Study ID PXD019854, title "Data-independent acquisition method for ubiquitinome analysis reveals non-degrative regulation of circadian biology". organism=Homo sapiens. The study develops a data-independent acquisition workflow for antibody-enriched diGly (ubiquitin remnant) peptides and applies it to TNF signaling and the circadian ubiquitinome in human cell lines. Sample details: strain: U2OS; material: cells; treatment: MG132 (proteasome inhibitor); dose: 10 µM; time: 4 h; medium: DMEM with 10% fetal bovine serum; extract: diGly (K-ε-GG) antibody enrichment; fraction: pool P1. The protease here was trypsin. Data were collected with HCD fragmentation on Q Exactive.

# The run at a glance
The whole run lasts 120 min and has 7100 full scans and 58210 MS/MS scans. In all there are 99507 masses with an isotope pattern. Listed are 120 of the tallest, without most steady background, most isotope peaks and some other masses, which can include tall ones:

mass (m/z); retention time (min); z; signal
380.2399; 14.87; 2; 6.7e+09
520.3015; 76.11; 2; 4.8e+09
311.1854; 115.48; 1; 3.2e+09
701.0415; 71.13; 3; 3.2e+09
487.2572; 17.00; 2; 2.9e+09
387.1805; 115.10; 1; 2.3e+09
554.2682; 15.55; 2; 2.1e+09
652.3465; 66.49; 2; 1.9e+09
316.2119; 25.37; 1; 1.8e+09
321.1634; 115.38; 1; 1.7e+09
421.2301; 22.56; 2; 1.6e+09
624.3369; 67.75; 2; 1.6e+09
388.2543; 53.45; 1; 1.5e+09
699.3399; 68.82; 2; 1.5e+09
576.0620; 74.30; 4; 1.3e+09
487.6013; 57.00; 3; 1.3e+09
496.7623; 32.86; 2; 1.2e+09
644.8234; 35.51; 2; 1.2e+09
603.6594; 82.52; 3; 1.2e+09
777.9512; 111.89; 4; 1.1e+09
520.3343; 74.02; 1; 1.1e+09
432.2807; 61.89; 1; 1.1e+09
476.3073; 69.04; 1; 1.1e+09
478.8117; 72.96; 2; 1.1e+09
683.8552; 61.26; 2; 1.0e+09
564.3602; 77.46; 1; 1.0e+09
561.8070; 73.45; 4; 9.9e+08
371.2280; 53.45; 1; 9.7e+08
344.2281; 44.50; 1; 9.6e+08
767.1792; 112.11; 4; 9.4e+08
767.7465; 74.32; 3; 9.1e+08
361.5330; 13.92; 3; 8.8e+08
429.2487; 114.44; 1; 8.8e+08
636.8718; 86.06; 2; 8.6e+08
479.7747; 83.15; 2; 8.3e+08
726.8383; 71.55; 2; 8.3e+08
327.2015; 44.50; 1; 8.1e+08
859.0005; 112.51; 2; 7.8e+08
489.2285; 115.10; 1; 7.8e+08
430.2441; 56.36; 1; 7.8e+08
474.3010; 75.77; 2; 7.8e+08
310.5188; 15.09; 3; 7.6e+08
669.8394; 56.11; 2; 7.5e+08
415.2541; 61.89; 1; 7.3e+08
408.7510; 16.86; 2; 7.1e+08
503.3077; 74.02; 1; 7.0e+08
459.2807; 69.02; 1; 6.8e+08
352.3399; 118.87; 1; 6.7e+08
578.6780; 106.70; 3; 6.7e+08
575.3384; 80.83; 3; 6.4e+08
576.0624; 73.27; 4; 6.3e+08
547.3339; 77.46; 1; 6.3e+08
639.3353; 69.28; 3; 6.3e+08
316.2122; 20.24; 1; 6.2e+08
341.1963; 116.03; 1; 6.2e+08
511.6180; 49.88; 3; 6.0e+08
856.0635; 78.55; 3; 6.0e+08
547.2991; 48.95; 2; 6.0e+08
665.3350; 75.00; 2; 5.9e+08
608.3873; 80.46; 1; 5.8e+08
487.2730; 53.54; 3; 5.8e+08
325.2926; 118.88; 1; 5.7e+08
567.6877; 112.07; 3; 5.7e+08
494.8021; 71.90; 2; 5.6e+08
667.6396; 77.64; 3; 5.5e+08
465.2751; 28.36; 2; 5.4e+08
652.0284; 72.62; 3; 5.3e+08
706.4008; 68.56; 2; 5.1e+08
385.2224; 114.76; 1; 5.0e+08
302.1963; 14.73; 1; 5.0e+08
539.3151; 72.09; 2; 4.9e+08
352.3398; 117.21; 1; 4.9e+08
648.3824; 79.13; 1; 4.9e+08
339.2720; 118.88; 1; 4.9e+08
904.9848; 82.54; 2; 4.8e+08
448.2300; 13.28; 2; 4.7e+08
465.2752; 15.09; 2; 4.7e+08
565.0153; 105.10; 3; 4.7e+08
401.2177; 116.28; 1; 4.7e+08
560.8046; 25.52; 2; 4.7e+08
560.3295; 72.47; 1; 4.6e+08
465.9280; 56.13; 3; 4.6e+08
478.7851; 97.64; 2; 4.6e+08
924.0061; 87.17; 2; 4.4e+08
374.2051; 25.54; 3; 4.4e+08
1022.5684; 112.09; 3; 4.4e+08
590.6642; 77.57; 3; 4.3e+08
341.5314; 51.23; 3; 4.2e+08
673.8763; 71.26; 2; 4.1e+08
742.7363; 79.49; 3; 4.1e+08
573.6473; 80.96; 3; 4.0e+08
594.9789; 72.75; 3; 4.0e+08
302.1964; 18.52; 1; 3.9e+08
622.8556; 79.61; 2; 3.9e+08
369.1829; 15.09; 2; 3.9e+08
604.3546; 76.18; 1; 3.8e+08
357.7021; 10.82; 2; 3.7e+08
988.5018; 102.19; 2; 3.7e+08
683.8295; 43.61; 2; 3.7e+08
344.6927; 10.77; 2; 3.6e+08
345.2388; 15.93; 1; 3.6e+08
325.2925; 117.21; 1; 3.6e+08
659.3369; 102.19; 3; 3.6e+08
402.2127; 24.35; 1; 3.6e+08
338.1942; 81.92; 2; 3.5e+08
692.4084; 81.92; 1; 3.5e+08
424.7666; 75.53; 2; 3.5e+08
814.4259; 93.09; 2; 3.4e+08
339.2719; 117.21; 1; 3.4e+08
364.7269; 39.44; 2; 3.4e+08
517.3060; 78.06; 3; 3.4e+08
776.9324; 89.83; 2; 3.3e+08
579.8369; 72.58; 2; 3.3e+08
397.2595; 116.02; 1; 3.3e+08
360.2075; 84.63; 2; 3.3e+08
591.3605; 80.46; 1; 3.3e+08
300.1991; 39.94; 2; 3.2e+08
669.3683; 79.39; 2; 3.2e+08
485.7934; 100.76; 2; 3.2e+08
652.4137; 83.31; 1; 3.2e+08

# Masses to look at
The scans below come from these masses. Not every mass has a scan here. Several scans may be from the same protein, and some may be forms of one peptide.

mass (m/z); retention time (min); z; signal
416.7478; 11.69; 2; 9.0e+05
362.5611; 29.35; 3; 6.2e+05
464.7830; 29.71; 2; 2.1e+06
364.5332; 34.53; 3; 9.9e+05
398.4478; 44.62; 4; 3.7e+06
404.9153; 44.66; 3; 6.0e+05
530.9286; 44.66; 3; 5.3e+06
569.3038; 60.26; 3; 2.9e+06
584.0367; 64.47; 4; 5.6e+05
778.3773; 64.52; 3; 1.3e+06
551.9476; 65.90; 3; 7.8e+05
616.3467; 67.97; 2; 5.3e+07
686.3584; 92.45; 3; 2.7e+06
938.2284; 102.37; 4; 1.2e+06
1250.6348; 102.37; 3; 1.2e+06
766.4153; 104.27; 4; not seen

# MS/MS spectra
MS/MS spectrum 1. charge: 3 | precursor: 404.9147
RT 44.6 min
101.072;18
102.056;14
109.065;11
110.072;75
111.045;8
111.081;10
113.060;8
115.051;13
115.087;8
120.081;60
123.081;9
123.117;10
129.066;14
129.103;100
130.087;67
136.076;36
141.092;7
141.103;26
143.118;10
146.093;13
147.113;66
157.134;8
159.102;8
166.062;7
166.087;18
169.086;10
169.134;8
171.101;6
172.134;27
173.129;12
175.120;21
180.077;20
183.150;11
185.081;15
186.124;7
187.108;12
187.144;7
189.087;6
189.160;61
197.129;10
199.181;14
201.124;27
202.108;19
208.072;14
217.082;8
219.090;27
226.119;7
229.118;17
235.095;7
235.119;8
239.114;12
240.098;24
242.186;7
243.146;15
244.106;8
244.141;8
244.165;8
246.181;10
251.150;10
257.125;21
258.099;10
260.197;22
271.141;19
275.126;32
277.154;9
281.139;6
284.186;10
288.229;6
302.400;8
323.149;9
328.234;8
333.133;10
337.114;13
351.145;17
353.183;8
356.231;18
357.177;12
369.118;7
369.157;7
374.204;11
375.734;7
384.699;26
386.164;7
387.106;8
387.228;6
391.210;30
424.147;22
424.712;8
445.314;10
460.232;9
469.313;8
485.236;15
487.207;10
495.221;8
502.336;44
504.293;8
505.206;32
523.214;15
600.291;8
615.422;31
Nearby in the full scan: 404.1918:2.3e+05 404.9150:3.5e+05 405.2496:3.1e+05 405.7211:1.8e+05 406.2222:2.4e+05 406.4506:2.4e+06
Marked peaks:
m/z 147.11: y1 +K
m/z 260.20: y2 +L
m/z 502.34: y3 +K[GG]
m/z 615.42: y4 +L
m/z 229.12: b2 +VE
m/z 357.18: b3 +Q
m/z 485.24: b4 +Q
m/z 129.10: y1-H2O
m/z 130.09: y1-NH3
m/z 242.19: y2-H2O
m/z 201.12: a2
m/z 101.07: immonium Q
m/z 102.06: immonium E
Candidates, best first:
1. VEQQILK[GG]LK (0.95)
Source protein: Nuclear receptor corepressor 1 (NCOR1, O75376) (or a close relative)

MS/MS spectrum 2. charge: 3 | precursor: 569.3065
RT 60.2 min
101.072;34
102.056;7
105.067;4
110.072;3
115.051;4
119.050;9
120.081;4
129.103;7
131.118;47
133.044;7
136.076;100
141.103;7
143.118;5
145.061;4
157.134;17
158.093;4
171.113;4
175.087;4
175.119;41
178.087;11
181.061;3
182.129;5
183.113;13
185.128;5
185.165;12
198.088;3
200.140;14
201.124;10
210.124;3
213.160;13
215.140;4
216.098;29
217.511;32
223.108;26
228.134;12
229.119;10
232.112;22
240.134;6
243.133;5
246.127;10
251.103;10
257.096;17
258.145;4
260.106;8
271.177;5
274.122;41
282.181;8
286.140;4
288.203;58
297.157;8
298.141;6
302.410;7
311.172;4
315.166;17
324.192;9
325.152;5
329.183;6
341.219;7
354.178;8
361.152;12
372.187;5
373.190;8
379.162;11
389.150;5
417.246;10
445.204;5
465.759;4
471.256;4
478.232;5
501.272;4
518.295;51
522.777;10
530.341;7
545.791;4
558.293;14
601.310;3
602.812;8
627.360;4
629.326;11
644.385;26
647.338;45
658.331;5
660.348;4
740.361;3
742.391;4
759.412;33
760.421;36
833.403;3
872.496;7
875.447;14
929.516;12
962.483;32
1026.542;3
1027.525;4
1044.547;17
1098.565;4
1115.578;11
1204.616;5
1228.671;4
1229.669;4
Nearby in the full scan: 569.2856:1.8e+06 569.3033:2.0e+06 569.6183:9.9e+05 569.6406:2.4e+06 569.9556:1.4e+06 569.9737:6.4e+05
Marked peaks:
m/z 175.12: y1 +R
m/z 288.20: y2 +L
m/z 530.34: y3 +K[GG]
m/z 644.39: y4 +N
m/z 759.41: y5 +D
m/z 872.50: y6 +L
m/z 929.52: y7 +G
m/z 1044.55: y8 +N[Deamidated]
m/z 522.78: y8++
m/z 1115.58: y9 +A
m/z 558.29: y9++
m/z 1228.67: y10 +L
m/z 251.10: b2 +YS
m/z 379.16: b3 +Q
m/z 478.23: b4 +V
m/z 158.09: y1-NH3
m/z 271.18: y2-NH3
m/z 627.36: y4-NH3
m/z 742.39: y5-NH3
m/z 1026.54: y8-H2O
m/z 1027.53: y8-NH3
m/z 1098.57: y9-NH3
m/z 361.15: b3-H2O
m/z 223.11: a2
m/z 286.14: int(N[Deamidated]GL)
m/z 297.16: int(SQV-H2O)
m/z 315.17: int(SQV)
m/z 341.22: int(QVL)
m/z 101.07: immonium Q
m/z 136.08: immonium Y
m/z 1229.67: y10 iso1
Candidates, best first:
1. YSQVLAN[Deamidated]GLDNK[GG]LR (0.90)
Source protein: Small ribosomal subunit protein uS13 (RPS18, P62269)

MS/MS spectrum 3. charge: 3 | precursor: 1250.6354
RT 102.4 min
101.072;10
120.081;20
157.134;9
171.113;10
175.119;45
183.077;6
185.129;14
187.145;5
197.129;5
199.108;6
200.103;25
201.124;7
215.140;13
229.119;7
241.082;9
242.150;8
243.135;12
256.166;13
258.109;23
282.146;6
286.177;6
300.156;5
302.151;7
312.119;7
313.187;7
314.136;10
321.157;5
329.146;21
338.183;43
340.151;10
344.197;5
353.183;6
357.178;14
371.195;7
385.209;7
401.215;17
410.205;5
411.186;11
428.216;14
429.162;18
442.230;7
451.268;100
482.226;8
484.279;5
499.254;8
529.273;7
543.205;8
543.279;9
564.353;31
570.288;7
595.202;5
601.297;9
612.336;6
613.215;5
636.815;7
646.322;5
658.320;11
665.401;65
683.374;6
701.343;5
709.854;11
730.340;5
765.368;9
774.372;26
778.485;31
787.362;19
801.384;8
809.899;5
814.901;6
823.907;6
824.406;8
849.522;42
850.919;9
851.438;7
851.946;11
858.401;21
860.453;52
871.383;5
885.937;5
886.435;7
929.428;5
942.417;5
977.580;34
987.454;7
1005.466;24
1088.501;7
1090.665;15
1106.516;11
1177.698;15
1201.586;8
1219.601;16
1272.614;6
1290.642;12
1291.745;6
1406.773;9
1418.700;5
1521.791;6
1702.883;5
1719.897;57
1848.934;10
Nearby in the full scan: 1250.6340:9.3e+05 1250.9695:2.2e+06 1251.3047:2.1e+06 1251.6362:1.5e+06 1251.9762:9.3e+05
Marked peaks:
m/z 175.12: y1 +R
m/z 338.18: y2 +Y
m/z 451.27: y3 +L
m/z 564.35: y4 +I
m/z 665.40: y5 +T
m/z 778.49: y6 +L
m/z 849.52: y7 +A
m/z 977.58: y8 +Q
m/z 1090.67: y9 +L
m/z 1177.70: y10 +S
m/z 1291.75: y11 +N
m/z 1406.77: y12 +D
m/z 1521.79: y13 +D
m/z 1719.90: y15 +PT
m/z 860.45: y15++
m/z 1848.93: y16 +E
m/z 401.22: b3 +TGK[GG]
m/z 529.27: b4 +Q
m/z 658.32: b5 +E
m/z 787.36: b6 +E
m/z 858.40: b7 +A
m/z 1005.47: b8 +F
m/z 1106.52: b9 +T
m/z 1219.60: b10 +L
m/z 1290.64: b11 +A
m/z 1418.70: b12 +Q
m/z 709.85: b12++
m/z 774.37: b13++ +E
m/z 823.91: b14++ +V
m/z 321.16: y2-NH3
m/z 1702.88: y15-NH3
m/z 851.95: y15-NH3++
m/z 987.45: b8-H2O
m/z 1088.50: b9-H2O
m/z 1201.59: b10-H2O
m/z 601.30: b10-H2O++
m/z 636.82: b11-H2O++
m/z 701.34: b12-NH3++
m/z 765.37: b13-H2O++
m/z 814.90: b14-H2O++
m/z 850.92: b15-NH3++
m/z 885.94: b16-H2O++
m/z 886.44: b16-NH3++
m/z 157.13: int(LA-CO)
m/z 171.11: int(VA)
m/z 185.13: int(LA)
m/z 187.15: int(TL-CO)
m/z 197.13: int(TL-H2O)
m/z 199.11: int(PT)
m/z 200.10: int(AQ)
m/z 201.12: int(SL)
m/z 215.14: int(TL)
m/z 229.12: int(EV)
m/z 242.15: int(LQ)
m/z 243.14: int(LE)
m/z 256.17: int(AAL)
m/z 258.11: int(QE)
m/z 282.15: int(EVA-H2O)
m/z 286.18: int(TLA)
m/z 300.16: int(EVA)
m/z 313.19: int(LAQ)
m/z 314.14: int(PTD)
m/z 329.15: int(AQE)
m/z 357.18: int(QEV)
m/z 371.20: int(EVAA)
m/z 385.21: int(AALE)
m/z 428.22: int(AQEV)
m/z 429.16: int(PTDD)
m/z 442.23: int(LAQE)
m/z 543.21: int(PTDDN)
m/z 101.07: immonium Q
m/z 120.08: immonium F
m/z 824.41: b14++ iso1
Candidates, best first:
1. TGK[GG]QEEAFTLAQEVAALEPTDDNSLQALTILYR (0.99)
Source protein: N-alpha-acetyltransferase 25, NatB auxiliary subunit (NAA25, Q14CX7)

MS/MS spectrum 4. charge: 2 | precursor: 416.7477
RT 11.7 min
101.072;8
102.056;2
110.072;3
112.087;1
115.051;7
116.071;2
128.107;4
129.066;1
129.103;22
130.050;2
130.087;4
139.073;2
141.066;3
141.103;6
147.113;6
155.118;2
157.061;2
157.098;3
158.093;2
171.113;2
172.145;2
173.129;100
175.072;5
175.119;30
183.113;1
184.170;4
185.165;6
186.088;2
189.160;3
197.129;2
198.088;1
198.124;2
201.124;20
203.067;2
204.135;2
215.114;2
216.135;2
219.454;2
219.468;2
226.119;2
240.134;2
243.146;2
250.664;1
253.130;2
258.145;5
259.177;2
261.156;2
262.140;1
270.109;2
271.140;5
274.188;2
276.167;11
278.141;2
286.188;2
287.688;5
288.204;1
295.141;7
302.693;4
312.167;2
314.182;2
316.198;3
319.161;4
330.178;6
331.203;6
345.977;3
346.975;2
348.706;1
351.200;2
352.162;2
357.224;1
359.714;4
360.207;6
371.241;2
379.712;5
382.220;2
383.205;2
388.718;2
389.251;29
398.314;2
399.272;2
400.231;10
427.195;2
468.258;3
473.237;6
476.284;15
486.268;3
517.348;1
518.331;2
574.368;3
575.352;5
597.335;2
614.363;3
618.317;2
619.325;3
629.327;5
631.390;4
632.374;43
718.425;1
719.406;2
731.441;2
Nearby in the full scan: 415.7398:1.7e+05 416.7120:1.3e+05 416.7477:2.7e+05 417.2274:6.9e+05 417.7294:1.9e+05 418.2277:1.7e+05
Marked peaks:
m/z 147.11: y1 +K
m/z 389.25: y2 +K[GG]
m/z 476.28: y3 +S
m/z 575.35: y4 +V
m/z 632.37: y5 +G
m/z 731.44: y6 +V
m/z 201.12: b2 +TV
m/z 258.15: b3 +G
m/z 129.10: y1-H2O
m/z 130.09: y1-NH3
m/z 371.24: y2-H2O
m/z 614.36: y5-H2O
m/z 183.11: b2-H2O
m/z 240.13: b3-H2O
m/z 173.13: a2
m/z 157.10: int(VG)
m/z 312.17: int(SK[GG]-H2O)
m/z 330.18: int(SK[GG])
m/z 486.27: int(GVSK[GG])
Candidates, best first:
1. TVGVSK[GG]K (0.99)
Source protein: Small ribosomal subunit protein uS13 (RPS18, P62269)

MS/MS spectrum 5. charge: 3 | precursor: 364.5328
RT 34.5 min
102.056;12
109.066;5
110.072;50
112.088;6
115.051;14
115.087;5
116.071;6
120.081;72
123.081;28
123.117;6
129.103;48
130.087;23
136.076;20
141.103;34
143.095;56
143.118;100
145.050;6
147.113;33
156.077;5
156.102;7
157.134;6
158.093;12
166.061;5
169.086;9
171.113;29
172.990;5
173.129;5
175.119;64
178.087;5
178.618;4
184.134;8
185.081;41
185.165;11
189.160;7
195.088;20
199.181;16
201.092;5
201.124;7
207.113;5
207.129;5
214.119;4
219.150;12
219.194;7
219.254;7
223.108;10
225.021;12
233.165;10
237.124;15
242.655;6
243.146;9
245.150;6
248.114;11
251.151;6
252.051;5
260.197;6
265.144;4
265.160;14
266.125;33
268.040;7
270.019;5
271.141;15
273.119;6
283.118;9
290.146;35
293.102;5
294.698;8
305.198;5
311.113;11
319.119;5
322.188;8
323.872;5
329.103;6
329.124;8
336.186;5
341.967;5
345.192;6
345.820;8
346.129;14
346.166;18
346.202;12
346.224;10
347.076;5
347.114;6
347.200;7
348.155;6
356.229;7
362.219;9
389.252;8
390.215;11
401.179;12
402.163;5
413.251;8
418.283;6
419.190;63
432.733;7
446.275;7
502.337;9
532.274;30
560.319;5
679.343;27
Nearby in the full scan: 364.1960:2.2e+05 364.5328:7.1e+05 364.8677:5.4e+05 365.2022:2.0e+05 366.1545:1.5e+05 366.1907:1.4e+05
Marked peaks:
m/z 175.12: y1 +R
m/z 290.15: y2 +D
m/z 419.19: y3 +E
m/z 532.27: y4 +I
m/z 679.34: y5 +F
m/z 171.11: b2 +AV
m/z 413.25: b3 +K[GG]
m/z 207.13: b3++
m/z 560.32: b4 +F
m/z 158.09: y1-NH3
m/z 273.12: y2-NH3
m/z 401.18: y3-H2O
m/z 402.16: y3-NH3
m/z 201.09: y3-H2O++
m/z 143.12: a2
m/z 102.06: immonium E
m/z 112.09: immonium R-NH3
m/z 120.08: immonium F
Candidates, best first:
1. AVK[GG]FIEDR (0.99)
Source protein: N-alpha-acetyltransferase 25, NatB auxiliary subunit (NAA25, Q14CX7)

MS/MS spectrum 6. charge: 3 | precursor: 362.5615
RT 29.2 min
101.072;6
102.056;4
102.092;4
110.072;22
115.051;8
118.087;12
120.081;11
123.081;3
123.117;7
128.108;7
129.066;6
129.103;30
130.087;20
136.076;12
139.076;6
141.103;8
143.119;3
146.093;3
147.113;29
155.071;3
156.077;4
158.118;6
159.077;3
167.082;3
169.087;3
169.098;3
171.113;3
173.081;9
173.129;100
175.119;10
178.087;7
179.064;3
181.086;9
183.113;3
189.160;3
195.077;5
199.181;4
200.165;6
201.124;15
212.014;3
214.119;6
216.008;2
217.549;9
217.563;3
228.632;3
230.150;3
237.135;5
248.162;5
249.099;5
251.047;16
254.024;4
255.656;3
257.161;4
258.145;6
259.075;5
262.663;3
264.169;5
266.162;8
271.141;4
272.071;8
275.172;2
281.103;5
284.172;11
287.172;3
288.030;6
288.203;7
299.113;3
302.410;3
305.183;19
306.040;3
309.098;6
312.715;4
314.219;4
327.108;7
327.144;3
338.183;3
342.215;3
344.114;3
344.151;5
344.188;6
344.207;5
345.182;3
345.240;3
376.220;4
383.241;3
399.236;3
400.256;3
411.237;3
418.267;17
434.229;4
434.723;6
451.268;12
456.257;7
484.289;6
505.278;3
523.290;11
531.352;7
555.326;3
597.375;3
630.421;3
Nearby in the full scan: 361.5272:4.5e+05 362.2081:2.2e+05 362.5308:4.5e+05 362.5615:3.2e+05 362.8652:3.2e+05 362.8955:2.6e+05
Marked peaks:
m/z 147.11: y1 +K
m/z 248.16: y2 +T
m/z 305.18: y3 +G
m/z 418.27: y4 +I
m/z 531.35: y5 +I
m/z 630.42: y6 +V
m/z 214.12: b2 +VN
m/z 456.26: b3 +K[GG]
m/z 228.63: b3++
m/z 555.33: b4 +V
m/z 129.10: y1-H2O
m/z 130.09: y1-NH3
m/z 230.15: y2-H2O
m/z 287.17: y3-H2O
m/z 400.26: y4-H2O
m/z 201.12: y4-NH3++
Candidates, best first:
1. VNK[GG]VIIGTK (0.99)
Source protein: Translation initiation factor eIF2B subunit beta (EIF2B2, P49770)

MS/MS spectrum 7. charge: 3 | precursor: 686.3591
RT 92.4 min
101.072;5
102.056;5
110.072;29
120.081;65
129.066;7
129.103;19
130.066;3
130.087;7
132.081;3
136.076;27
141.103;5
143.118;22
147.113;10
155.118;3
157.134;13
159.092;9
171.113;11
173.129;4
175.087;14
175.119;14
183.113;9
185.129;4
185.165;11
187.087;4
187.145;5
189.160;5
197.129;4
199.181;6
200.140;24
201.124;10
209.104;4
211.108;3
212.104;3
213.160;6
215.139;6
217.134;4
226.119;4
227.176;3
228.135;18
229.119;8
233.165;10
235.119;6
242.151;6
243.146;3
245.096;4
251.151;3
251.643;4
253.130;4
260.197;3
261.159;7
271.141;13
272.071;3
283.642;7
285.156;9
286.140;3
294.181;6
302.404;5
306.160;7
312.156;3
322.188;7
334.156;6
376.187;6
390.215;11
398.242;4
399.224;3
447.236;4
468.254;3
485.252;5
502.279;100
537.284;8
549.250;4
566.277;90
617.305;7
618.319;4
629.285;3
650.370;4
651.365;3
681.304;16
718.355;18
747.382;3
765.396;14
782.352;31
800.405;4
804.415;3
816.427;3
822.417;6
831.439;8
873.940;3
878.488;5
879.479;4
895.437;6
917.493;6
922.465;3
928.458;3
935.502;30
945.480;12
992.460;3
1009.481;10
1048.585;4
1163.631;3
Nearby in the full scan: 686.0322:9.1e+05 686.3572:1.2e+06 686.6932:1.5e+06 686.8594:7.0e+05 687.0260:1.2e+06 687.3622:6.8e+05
Marked peaks:
m/z 175.12: y1 +R
m/z 322.19: y2 +F
m/z 566.28: y4 +PM[Oxidation]
m/z 283.64: y4++
m/z 681.30: y5 +D
m/z 782.35: y6 +T
m/z 895.44: y7 +L
m/z 1009.48: y8 +N
m/z 390.22: b2 +FK[GG]
m/z 537.28: b3 +F
m/z 650.37: b4 +I
m/z 765.40: b5 +D
m/z 878.49: b6 +I
m/z 935.50: b7 +G
m/z 468.25: b7++
m/z 1048.59: b8 +I
m/z 502.28: y4-CH4SO
m/z 549.25: y4-NH3
m/z 251.64: y4-CH4SO++
m/z 617.31: y5-CH4SO
m/z 718.36: y6-CH4SO
m/z 831.44: y7-CH4SO
m/z 945.48: y8-CH4SO
m/z 992.46: y8-NH3
m/z 747.38: b5-H2O
m/z 917.49: b7-H2O
m/z 285.16: int(GIN)
m/z 286.14: int(DIG)
m/z 376.19: int(FID)
m/z 398.24: int(IGIN)
m/z 399.22: int(IDIG)
m/z 120.08: immonium F
Candidates, best first:
1. FK[GG]FIDIGINLTDPM[Oxidation]FR (0.99)
Source protein: Deoxyribonuclease TATDN1 (TATDN1, Q6P1N9)

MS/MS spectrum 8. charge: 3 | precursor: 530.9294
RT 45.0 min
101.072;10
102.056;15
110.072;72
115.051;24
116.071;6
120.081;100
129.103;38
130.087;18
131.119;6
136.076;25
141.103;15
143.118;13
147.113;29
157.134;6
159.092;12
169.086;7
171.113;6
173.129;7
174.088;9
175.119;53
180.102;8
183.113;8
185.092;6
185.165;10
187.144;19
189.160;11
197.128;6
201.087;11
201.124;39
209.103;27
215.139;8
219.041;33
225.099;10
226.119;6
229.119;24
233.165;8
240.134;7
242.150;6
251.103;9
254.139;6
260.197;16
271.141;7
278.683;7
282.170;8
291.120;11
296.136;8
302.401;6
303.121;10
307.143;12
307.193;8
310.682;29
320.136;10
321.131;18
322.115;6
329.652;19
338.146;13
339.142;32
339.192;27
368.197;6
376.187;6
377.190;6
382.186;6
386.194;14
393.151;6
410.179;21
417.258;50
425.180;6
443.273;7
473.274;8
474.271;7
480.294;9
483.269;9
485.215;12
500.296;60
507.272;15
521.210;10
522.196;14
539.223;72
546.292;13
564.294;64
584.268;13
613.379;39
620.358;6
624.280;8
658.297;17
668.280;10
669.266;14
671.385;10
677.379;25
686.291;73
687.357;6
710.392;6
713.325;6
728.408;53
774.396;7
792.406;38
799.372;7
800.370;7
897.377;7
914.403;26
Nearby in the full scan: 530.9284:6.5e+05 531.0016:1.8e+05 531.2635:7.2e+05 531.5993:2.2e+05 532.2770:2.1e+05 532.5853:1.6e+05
Marked peaks:
m/z 175.12: y1 +R
m/z 417.26: y2 +K[GG]
m/z 564.29: y3 +M[Oxidation]
m/z 677.38: y4 +I
m/z 339.19: y4++
m/z 792.41: y5 +D
m/z 339.14: b3 +NSH
m/z 410.18: b4 +A
m/z 539.22: b5 +E
m/z 686.29: b6 +F
m/z 799.37: b7 +L
m/z 914.40: b8 +D
m/z 500.30: y3-CH4SO
m/z 613.38: y4-CH4SO
m/z 307.19: y4-CH4SO++
m/z 728.41: y5-CH4SO
m/z 774.40: y5-H2O
m/z 321.13: b3-H2O
m/z 322.12: b3-NH3
m/z 393.15: b4-NH3
m/z 521.21: b5-H2O
m/z 522.20: b5-NH3
m/z 668.28: b6-H2O
m/z 669.27: b6-NH3
m/z 897.38: b8-NH3
m/z 174.09: a2
m/z 382.19: a4
m/z 658.30: a6
m/z 201.09: int(AE)
m/z 201.12: int(LD-CO)
m/z 209.10: int(HA)
m/z 225.10: int(SH)
m/z 229.12: int(LD)
m/z 296.14: int(SHA)
m/z 320.14: int(HAE-H2O)
m/z 338.15: int(HAE)
m/z 376.19: int(FLD)
m/z 425.18: int(SHAE)
m/z 485.22: int(HAEF)
m/z 102.06: immonium E
m/z 110.07: immonium H
m/z 120.08: immonium F
Candidates, best first:
1. NSHAEFLDIM[Oxidation]K[GG]R (0.99)
Source protein: Deoxyribonuclease TATDN1 (TATDN1, Q6P1N9)

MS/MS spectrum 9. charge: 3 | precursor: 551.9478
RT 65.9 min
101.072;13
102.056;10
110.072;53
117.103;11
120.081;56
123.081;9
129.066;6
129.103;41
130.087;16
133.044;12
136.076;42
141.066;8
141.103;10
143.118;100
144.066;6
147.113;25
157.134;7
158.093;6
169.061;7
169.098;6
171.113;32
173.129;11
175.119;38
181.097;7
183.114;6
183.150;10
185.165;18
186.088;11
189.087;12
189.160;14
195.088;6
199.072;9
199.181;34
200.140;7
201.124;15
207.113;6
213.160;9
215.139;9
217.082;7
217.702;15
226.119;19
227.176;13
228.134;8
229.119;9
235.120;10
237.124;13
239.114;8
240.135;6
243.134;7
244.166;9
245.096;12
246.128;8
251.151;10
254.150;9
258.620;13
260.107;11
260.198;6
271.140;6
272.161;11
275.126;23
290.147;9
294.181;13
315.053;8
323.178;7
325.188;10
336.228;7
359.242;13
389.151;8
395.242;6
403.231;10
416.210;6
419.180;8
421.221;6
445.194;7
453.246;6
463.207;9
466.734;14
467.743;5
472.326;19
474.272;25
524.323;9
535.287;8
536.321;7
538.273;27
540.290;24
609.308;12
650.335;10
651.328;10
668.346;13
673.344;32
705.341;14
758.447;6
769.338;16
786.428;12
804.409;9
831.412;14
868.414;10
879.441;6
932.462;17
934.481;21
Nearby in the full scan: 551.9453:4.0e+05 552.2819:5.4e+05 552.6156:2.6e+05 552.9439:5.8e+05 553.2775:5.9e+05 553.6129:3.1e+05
Marked peaks:
m/z 147.11: y1 +K
m/z 294.18: y2 +F
m/z 538.27: y4 +PM[Oxidation]
m/z 609.31: y5 +A
m/z 769.34: y6 +C[Carbamidomethyl]
m/z 868.41: y7 +V
m/z 275.13: b2 +HH
m/z 463.21: b4 +ST
m/z 673.34: b6 +PL
m/z 786.43: b7 +I
m/z 129.10: y1-H2O
m/z 130.09: y1-NH3
m/z 474.27: y4-CH4SO
m/z 705.34: y6-CH4SO
m/z 804.41: y7-CH4SO
m/z 445.19: b4-H2O
m/z 110.07: immonium H
m/z 120.08: immonium F
m/z 133.04: immonium C(cam)
Candidates, best first:
1. HHSTPLIVC[Carbamidomethyl]APM[Oxidation]FK (0.99)
Source protein: Translation initiation factor eIF2B subunit beta (EIF2B2, P49770)

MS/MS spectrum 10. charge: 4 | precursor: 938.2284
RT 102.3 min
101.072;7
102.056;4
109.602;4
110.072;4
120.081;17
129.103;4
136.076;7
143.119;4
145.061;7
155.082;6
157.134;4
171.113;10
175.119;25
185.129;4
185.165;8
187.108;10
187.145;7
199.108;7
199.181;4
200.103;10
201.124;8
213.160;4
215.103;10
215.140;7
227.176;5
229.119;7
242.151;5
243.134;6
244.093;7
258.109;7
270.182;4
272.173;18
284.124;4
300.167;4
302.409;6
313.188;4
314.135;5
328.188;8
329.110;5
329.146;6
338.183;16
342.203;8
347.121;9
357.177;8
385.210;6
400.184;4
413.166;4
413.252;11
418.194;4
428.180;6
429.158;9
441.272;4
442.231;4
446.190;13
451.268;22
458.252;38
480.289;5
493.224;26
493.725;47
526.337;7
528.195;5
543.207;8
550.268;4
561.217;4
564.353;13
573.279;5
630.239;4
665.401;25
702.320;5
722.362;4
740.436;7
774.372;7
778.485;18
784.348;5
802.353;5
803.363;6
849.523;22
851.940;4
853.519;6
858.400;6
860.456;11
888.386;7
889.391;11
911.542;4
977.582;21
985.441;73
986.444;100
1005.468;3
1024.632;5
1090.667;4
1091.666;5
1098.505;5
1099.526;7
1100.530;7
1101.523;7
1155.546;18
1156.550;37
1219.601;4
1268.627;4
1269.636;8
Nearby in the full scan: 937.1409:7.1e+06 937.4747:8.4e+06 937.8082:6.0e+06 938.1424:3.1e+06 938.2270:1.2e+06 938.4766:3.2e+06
Same neutral mass as scan 3, in a different charge state and at about the same time. Shared peaks include scan 3's y3, y4, y5, y6, y7, y8, y9 and y15++.
Marked peaks:
m/z 175.12: y1 +R
m/z 338.18: y2 +Y
m/z 451.27: y3 +L
m/z 564.35: y4 +I
m/z 665.40: y5 +T
m/z 778.49: y6 +L
m/z 849.52: y7 +A
m/z 977.58: y8 +Q
m/z 1090.67: y9 +L
m/z 860.46: y15++
m/z 858.40: b7
m/z 1005.47: b8 +F
m/z 1219.60: b10 +TL
m/z 774.37: b13++ +AQE
m/z 480.29: y8-H2O++
m/z 851.94: y15-NH3++
m/z 242.15: int(VAA)
m/z 313.19: int(LAQ)
m/z 314.14: int(PTD)
m/z 329.15: int(AQE)
m/z 357.18: int(QEV)
m/z 385.21: int(AALE)
m/z 442.23: int(LAQE)
m/z 543.21: int(PTDDN)
m/z 630.24: int(PTDDNS)
m/z 101.07: immonium Q
m/z 102.06: immonium E
m/z 120.08: immonium F
m/z 136.08: immonium Y
m/z 1091.67: y9 iso1
Candidates, best first:
1. TGK[GG]QEEAFTLAQEVAALEPTDDNSLQALTILYR (0.90)
Source protein: N-alpha-acetyltransferase 25, NatB auxiliary subunit (NAA25, Q14CX7)

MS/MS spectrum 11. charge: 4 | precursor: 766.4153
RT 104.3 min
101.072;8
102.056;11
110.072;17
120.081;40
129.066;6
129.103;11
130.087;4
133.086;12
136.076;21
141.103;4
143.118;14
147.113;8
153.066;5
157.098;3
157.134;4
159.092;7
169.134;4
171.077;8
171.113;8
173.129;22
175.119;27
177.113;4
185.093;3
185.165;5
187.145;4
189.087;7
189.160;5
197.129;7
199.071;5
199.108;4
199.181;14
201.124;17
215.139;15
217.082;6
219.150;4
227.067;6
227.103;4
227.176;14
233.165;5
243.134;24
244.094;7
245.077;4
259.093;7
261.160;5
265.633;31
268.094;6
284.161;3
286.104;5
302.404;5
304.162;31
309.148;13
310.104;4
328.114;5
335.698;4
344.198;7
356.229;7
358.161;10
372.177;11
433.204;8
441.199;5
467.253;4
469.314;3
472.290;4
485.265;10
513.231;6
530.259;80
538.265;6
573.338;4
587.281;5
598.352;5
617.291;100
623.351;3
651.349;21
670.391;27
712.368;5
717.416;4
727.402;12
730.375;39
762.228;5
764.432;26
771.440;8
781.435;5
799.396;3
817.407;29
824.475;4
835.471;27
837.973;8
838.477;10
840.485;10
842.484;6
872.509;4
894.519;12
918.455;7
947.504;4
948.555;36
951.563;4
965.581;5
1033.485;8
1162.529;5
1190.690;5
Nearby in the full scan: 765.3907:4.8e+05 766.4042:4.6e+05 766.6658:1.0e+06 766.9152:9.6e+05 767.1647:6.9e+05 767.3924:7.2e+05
Marked peaks:
m/z 175.12: y1 +R
m/z 304.16: y2 +E
m/z 433.20: y3 +E
m/z 530.26: y4 +P
m/z 265.63: y4++
m/z 617.29: y5 +S
m/z 309.15: y5++
m/z 730.38: y6 +L
m/z 817.41: y7 +S
m/z 918.46: y8 +T
m/z 1033.49: y9 +D
m/z 1162.53: y10 +E
m/z 171.11: b2 +GL
m/z 538.27: b5 +ETH
m/z 651.35: b6 +L
m/z 764.43: b7 +I
m/z 835.47: b8 +A
m/z 948.56: b9 +L
m/z 1190.69: b10 +K[GG]
m/z 781.44: b13++ +LEE
m/z 837.97: b14++ +L
m/z 894.52: b15++ +I
m/z 513.23: y4-NH3
m/z 712.37: y6-H2O
m/z 799.40: y7-H2O
m/z 143.12: a2
m/z 623.35: a6
m/z 157.10: int(SP-CO)
m/z 171.08: int(TS-H2O)
m/z 173.13: int(SL-CO)
m/z 185.09: int(SP)
m/z 189.09: int(TS)
m/z 199.07: int(DT-H2O)
m/z 199.11: int(PE-CO)
m/z 199.18: int(LI-CO)
m/z 201.12: int(SL)
m/z 215.14: int(LE-CO)
m/z 217.08: int(DT)
m/z 227.07: int(ED-H2O)
m/z 227.10: int(PE)
m/z 227.18: int(LI)
m/z 243.13: int(LE)
m/z 245.08: int(ED)
m/z 259.09: int(EE)
m/z 356.23: int(LK[GG])
m/z 358.16: int(LED)
m/z 372.18: int(LEE)
m/z 469.31: int(LK[GG]L)
m/z 485.27: int(LEEL)
m/z 102.06: immonium E
m/z 110.07: immonium H
m/z 838.48: b14++ iso1
Candidates, best first:
1. GLETHLIALK[GG]LEELILEDTSLSPEER (0.99)
Source protein: N-alpha-acetyltransferase 25, NatB auxiliary subunit (NAA25, Q14CX7)

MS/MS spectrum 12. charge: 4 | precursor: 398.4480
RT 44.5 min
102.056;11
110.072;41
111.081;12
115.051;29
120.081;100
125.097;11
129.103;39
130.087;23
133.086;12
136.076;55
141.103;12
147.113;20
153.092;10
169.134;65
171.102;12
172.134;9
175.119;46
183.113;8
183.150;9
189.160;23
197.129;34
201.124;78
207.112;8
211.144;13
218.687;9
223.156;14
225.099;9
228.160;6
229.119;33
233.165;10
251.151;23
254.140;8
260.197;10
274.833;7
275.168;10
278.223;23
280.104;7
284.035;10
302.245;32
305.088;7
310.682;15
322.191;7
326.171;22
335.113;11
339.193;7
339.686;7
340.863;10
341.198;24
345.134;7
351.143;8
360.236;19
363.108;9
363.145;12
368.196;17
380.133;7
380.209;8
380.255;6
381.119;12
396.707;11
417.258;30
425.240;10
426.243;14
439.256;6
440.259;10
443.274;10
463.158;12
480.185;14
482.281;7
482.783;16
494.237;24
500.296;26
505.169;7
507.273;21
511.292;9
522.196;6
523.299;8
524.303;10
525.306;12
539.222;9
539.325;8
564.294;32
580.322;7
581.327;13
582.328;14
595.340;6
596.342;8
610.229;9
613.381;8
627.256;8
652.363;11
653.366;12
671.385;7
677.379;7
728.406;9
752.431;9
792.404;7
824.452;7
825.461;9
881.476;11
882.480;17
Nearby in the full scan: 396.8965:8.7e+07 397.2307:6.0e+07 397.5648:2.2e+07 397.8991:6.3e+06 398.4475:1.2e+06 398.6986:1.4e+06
Same neutral mass as scan 8, in a different charge state and at about the same time. Recurring here: that scan's b5, y1, y2, y3, y4, y4++ and y5.
Marked peaks:
m/z 175.12: y1 +R
m/z 417.26: y2 +K[GG]
m/z 564.29: y3 +M[Oxidation]
m/z 677.38: y4 +I
m/z 339.19: y4++
m/z 792.40: y5 +D
m/z 396.71: y5++
m/z 539.22: b5
m/z 500.30: y3-CH4SO
m/z 613.38: y4-CH4SO
m/z 728.41: y5-CH4SO
m/z 522.20: b5-NH3
m/z 102.06: immonium E
m/z 110.07: immonium H
m/z 120.08: immonium F
Candidates, best first:
1. NSHAEFLDIM[Oxidation]K[GG]R (0.99)
Source protein: Deoxyribonuclease TATDN1 (TATDN1, Q6P1N9)

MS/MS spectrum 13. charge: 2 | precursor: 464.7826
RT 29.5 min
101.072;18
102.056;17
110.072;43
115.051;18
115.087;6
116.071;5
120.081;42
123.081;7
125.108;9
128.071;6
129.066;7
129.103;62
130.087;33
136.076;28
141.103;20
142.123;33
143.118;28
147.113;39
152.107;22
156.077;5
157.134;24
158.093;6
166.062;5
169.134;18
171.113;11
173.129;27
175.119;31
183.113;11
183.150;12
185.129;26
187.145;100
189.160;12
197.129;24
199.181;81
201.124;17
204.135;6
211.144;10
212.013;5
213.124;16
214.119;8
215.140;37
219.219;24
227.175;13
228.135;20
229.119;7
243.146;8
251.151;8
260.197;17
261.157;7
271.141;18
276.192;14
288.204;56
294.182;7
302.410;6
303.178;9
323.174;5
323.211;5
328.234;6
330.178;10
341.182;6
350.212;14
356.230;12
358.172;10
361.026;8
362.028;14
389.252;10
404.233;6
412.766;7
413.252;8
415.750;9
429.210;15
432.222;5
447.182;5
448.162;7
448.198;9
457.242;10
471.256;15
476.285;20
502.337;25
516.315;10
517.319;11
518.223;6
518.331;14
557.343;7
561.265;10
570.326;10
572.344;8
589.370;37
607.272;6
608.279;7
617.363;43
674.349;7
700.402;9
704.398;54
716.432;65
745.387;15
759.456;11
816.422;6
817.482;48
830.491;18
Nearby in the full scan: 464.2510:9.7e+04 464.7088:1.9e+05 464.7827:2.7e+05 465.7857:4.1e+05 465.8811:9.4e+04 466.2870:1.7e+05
Marked peaks: none made
Candidates, best first: unidentified

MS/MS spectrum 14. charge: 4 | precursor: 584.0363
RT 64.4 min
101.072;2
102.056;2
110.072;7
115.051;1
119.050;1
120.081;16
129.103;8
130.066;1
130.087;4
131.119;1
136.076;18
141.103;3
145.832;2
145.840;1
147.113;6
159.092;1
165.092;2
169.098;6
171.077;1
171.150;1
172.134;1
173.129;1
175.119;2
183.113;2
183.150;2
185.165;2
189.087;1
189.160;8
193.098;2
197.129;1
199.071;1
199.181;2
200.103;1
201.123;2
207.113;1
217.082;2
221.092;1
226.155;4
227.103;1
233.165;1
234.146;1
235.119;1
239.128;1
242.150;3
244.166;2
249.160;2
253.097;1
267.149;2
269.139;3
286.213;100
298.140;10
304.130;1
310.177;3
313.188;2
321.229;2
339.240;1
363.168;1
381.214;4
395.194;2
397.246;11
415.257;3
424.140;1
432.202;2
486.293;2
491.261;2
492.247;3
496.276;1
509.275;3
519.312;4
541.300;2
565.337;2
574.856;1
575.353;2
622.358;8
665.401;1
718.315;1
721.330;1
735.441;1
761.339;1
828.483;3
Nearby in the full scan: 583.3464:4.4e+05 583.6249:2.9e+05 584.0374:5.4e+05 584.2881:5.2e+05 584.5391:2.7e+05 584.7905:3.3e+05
Marked peaks:
m/z 147.11: y1 +K
m/z 310.18: y2 +Y
m/z 381.21: y3 +A
m/z 509.28: y4 +Q
m/z 622.36: y5 +I
m/z 735.44: y6 +I
m/z 432.20: b3 +FFH
m/z 761.34: b6 +SNQ
m/z 718.32: b11++
m/z 129.10: y1-H2O
m/z 130.09: y1-NH3
m/z 491.26: y4-H2O
m/z 492.25: y4-NH3
m/z 267.15: a2
m/z 313.19: int(IQA)
m/z 363.17: int(QAY)
m/z 101.07: immonium Q
m/z 102.06: immonium E
m/z 110.07: immonium H
m/z 120.08: immonium F
m/z 136.08: immonium Y
Candidates, best first:
1. FFHSNQK[GG]DTSEYIIQAYK (0.99)
Source protein: N-alpha-acetyltransferase 25, NatB auxiliary subunit (NAA25, Q14CX7)

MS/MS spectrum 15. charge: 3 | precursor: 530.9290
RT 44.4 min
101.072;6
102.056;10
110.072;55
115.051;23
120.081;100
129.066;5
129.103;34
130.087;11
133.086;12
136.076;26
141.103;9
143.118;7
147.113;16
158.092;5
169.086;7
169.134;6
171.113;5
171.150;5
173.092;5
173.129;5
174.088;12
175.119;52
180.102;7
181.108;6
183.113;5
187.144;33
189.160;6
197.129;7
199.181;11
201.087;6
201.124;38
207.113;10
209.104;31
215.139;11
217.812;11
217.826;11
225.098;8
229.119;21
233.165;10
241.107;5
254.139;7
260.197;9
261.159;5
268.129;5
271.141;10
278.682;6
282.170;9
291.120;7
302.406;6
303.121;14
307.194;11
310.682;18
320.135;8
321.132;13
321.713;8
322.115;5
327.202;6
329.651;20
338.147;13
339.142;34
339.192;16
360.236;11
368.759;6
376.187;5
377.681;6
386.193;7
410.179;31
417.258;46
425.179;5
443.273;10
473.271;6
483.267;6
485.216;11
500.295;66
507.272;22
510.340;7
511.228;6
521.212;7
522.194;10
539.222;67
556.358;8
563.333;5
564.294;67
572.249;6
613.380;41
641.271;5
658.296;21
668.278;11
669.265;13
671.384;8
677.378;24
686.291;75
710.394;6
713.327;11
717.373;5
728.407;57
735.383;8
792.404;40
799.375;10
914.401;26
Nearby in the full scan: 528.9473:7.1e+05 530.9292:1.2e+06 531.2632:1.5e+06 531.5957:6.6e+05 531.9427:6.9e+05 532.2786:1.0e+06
The same precursor as scan 8. Shared peaks include that scan's b7, b8, y1, y2, y3, y4, y4++ and y5.
Marked peaks:
m/z 175.12: y1 +R
m/z 417.26: y2 +K[GG]
m/z 564.29: y3 +M[Oxidation]
m/z 677.38: y4 +I
m/z 339.19: y4++
m/z 792.40: y5 +D
m/z 339.14: b3 +NSH
m/z 410.18: b4 +A
m/z 539.22: b5 +E
m/z 686.29: b6 +F
m/z 799.38: b7 +L
m/z 914.40: b8 +D
m/z 158.09: y1-NH3
m/z 500.30: y3-CH4SO
m/z 613.38: y4-CH4SO
m/z 307.19: y4-CH4SO++
m/z 728.41: y5-CH4SO
m/z 321.13: b3-H2O
m/z 322.12: b3-NH3
m/z 521.21: b5-H2O
m/z 522.19: b5-NH3
m/z 668.28: b6-H2O
m/z 669.27: b6-NH3
m/z 174.09: a2
m/z 511.23: a5
m/z 658.30: a6
m/z 173.09: int(AE-CO)
m/z 181.11: int(HA-CO)
m/z 201.09: int(AE)
m/z 201.12: int(LD-CO)
m/z 209.10: int(HA)
m/z 225.10: int(SH)
m/z 229.12: int(LD)
m/z 233.17: int(FL-CO)
m/z 261.16: int(FL)
m/z 320.14: int(HAE-H2O)
m/z 338.15: int(HAE)
m/z 376.19: int(FLD)
m/z 425.18: int(SHAE)
m/z 485.22: int(HAEF)
m/z 102.06: immonium E
m/z 110.07: immonium H
m/z 120.08: immonium F
Candidates, best first:
1. NSHAEFLDIM[Oxidation]K[GG]R (0.99)
Source protein: Deoxyribonuclease TATDN1 (TATDN1, Q6P1N9)

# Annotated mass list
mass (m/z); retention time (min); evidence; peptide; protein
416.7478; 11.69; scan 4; TVGVSK[GG]K; RPS18
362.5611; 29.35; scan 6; VNK[GG]VIIGTK; EIF2B2
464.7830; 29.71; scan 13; unlabelled; -
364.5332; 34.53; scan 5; AVK[GG]FIEDR; NAA25
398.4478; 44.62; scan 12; NSHAEFLDIM[Oxidation]K[GG]R; TATDN1
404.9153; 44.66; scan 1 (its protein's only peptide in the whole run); VEQQILK[GG]LK; NCOR1 (or a close relative) (rests on one peptide)
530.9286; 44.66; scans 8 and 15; NSHAEFLDIM[Oxidation]K[GG]R; TATDN1
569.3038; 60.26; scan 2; YSQVLAN[Deamidated]GLDNK[GG]LR; RPS18
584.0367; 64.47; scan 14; FFHSNQK[GG]DTSEYIIQAYK; NAA25
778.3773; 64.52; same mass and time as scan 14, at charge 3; FFHSNQK[GG]DTSEYIIQAYK; NAA25
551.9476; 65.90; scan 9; HHSTPLIVC[Carbamidomethyl]APM[Oxidation]FK; EIF2B2
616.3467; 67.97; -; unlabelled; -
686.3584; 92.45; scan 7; FK[GG]FIDIGINLTDPM[Oxidation]FR; TATDN1
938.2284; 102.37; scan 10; TGK[GG]QEEAFTLAQEVAALEPTDDNSLQALTILYR; NAA25
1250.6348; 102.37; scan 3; TGK[GG]QEEAFTLAQEVAALEPTDDNSLQALTILYR; NAA25
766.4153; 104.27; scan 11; GLETHLIALK[GG]LEELILEDTSLSPEER; NAA25

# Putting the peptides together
- Scans 2 and 4: 2 peptides of Small ribosomal subunit protein uS13 (RPS18, P62269). These scans cover residues 95-108 and 145-151 of its 152 residues.
- Scans 3, 5, 10, 11 and 14: 4 peptides of N-alpha-acetyltransferase 25, NatB auxiliary subunit (NAA25, Q14CX7). These scans cover residues 58-90, 302-309, 569-586 and 910-935 of its 972 residues.
- Scans 6 and 9: 2 peptides of Translation initiation factor eIF2B subunit beta (EIF2B2, P49770). These scans cover residues 229-237 and 260-273 of its 351 residues.
- Scans 7, 8, 12 and 15: 2 peptides of Deoxyribonuclease TATDN1 (TATDN1, Q6P1N9). These scans cover residues 4-19 and 152-163 of its 297 residues.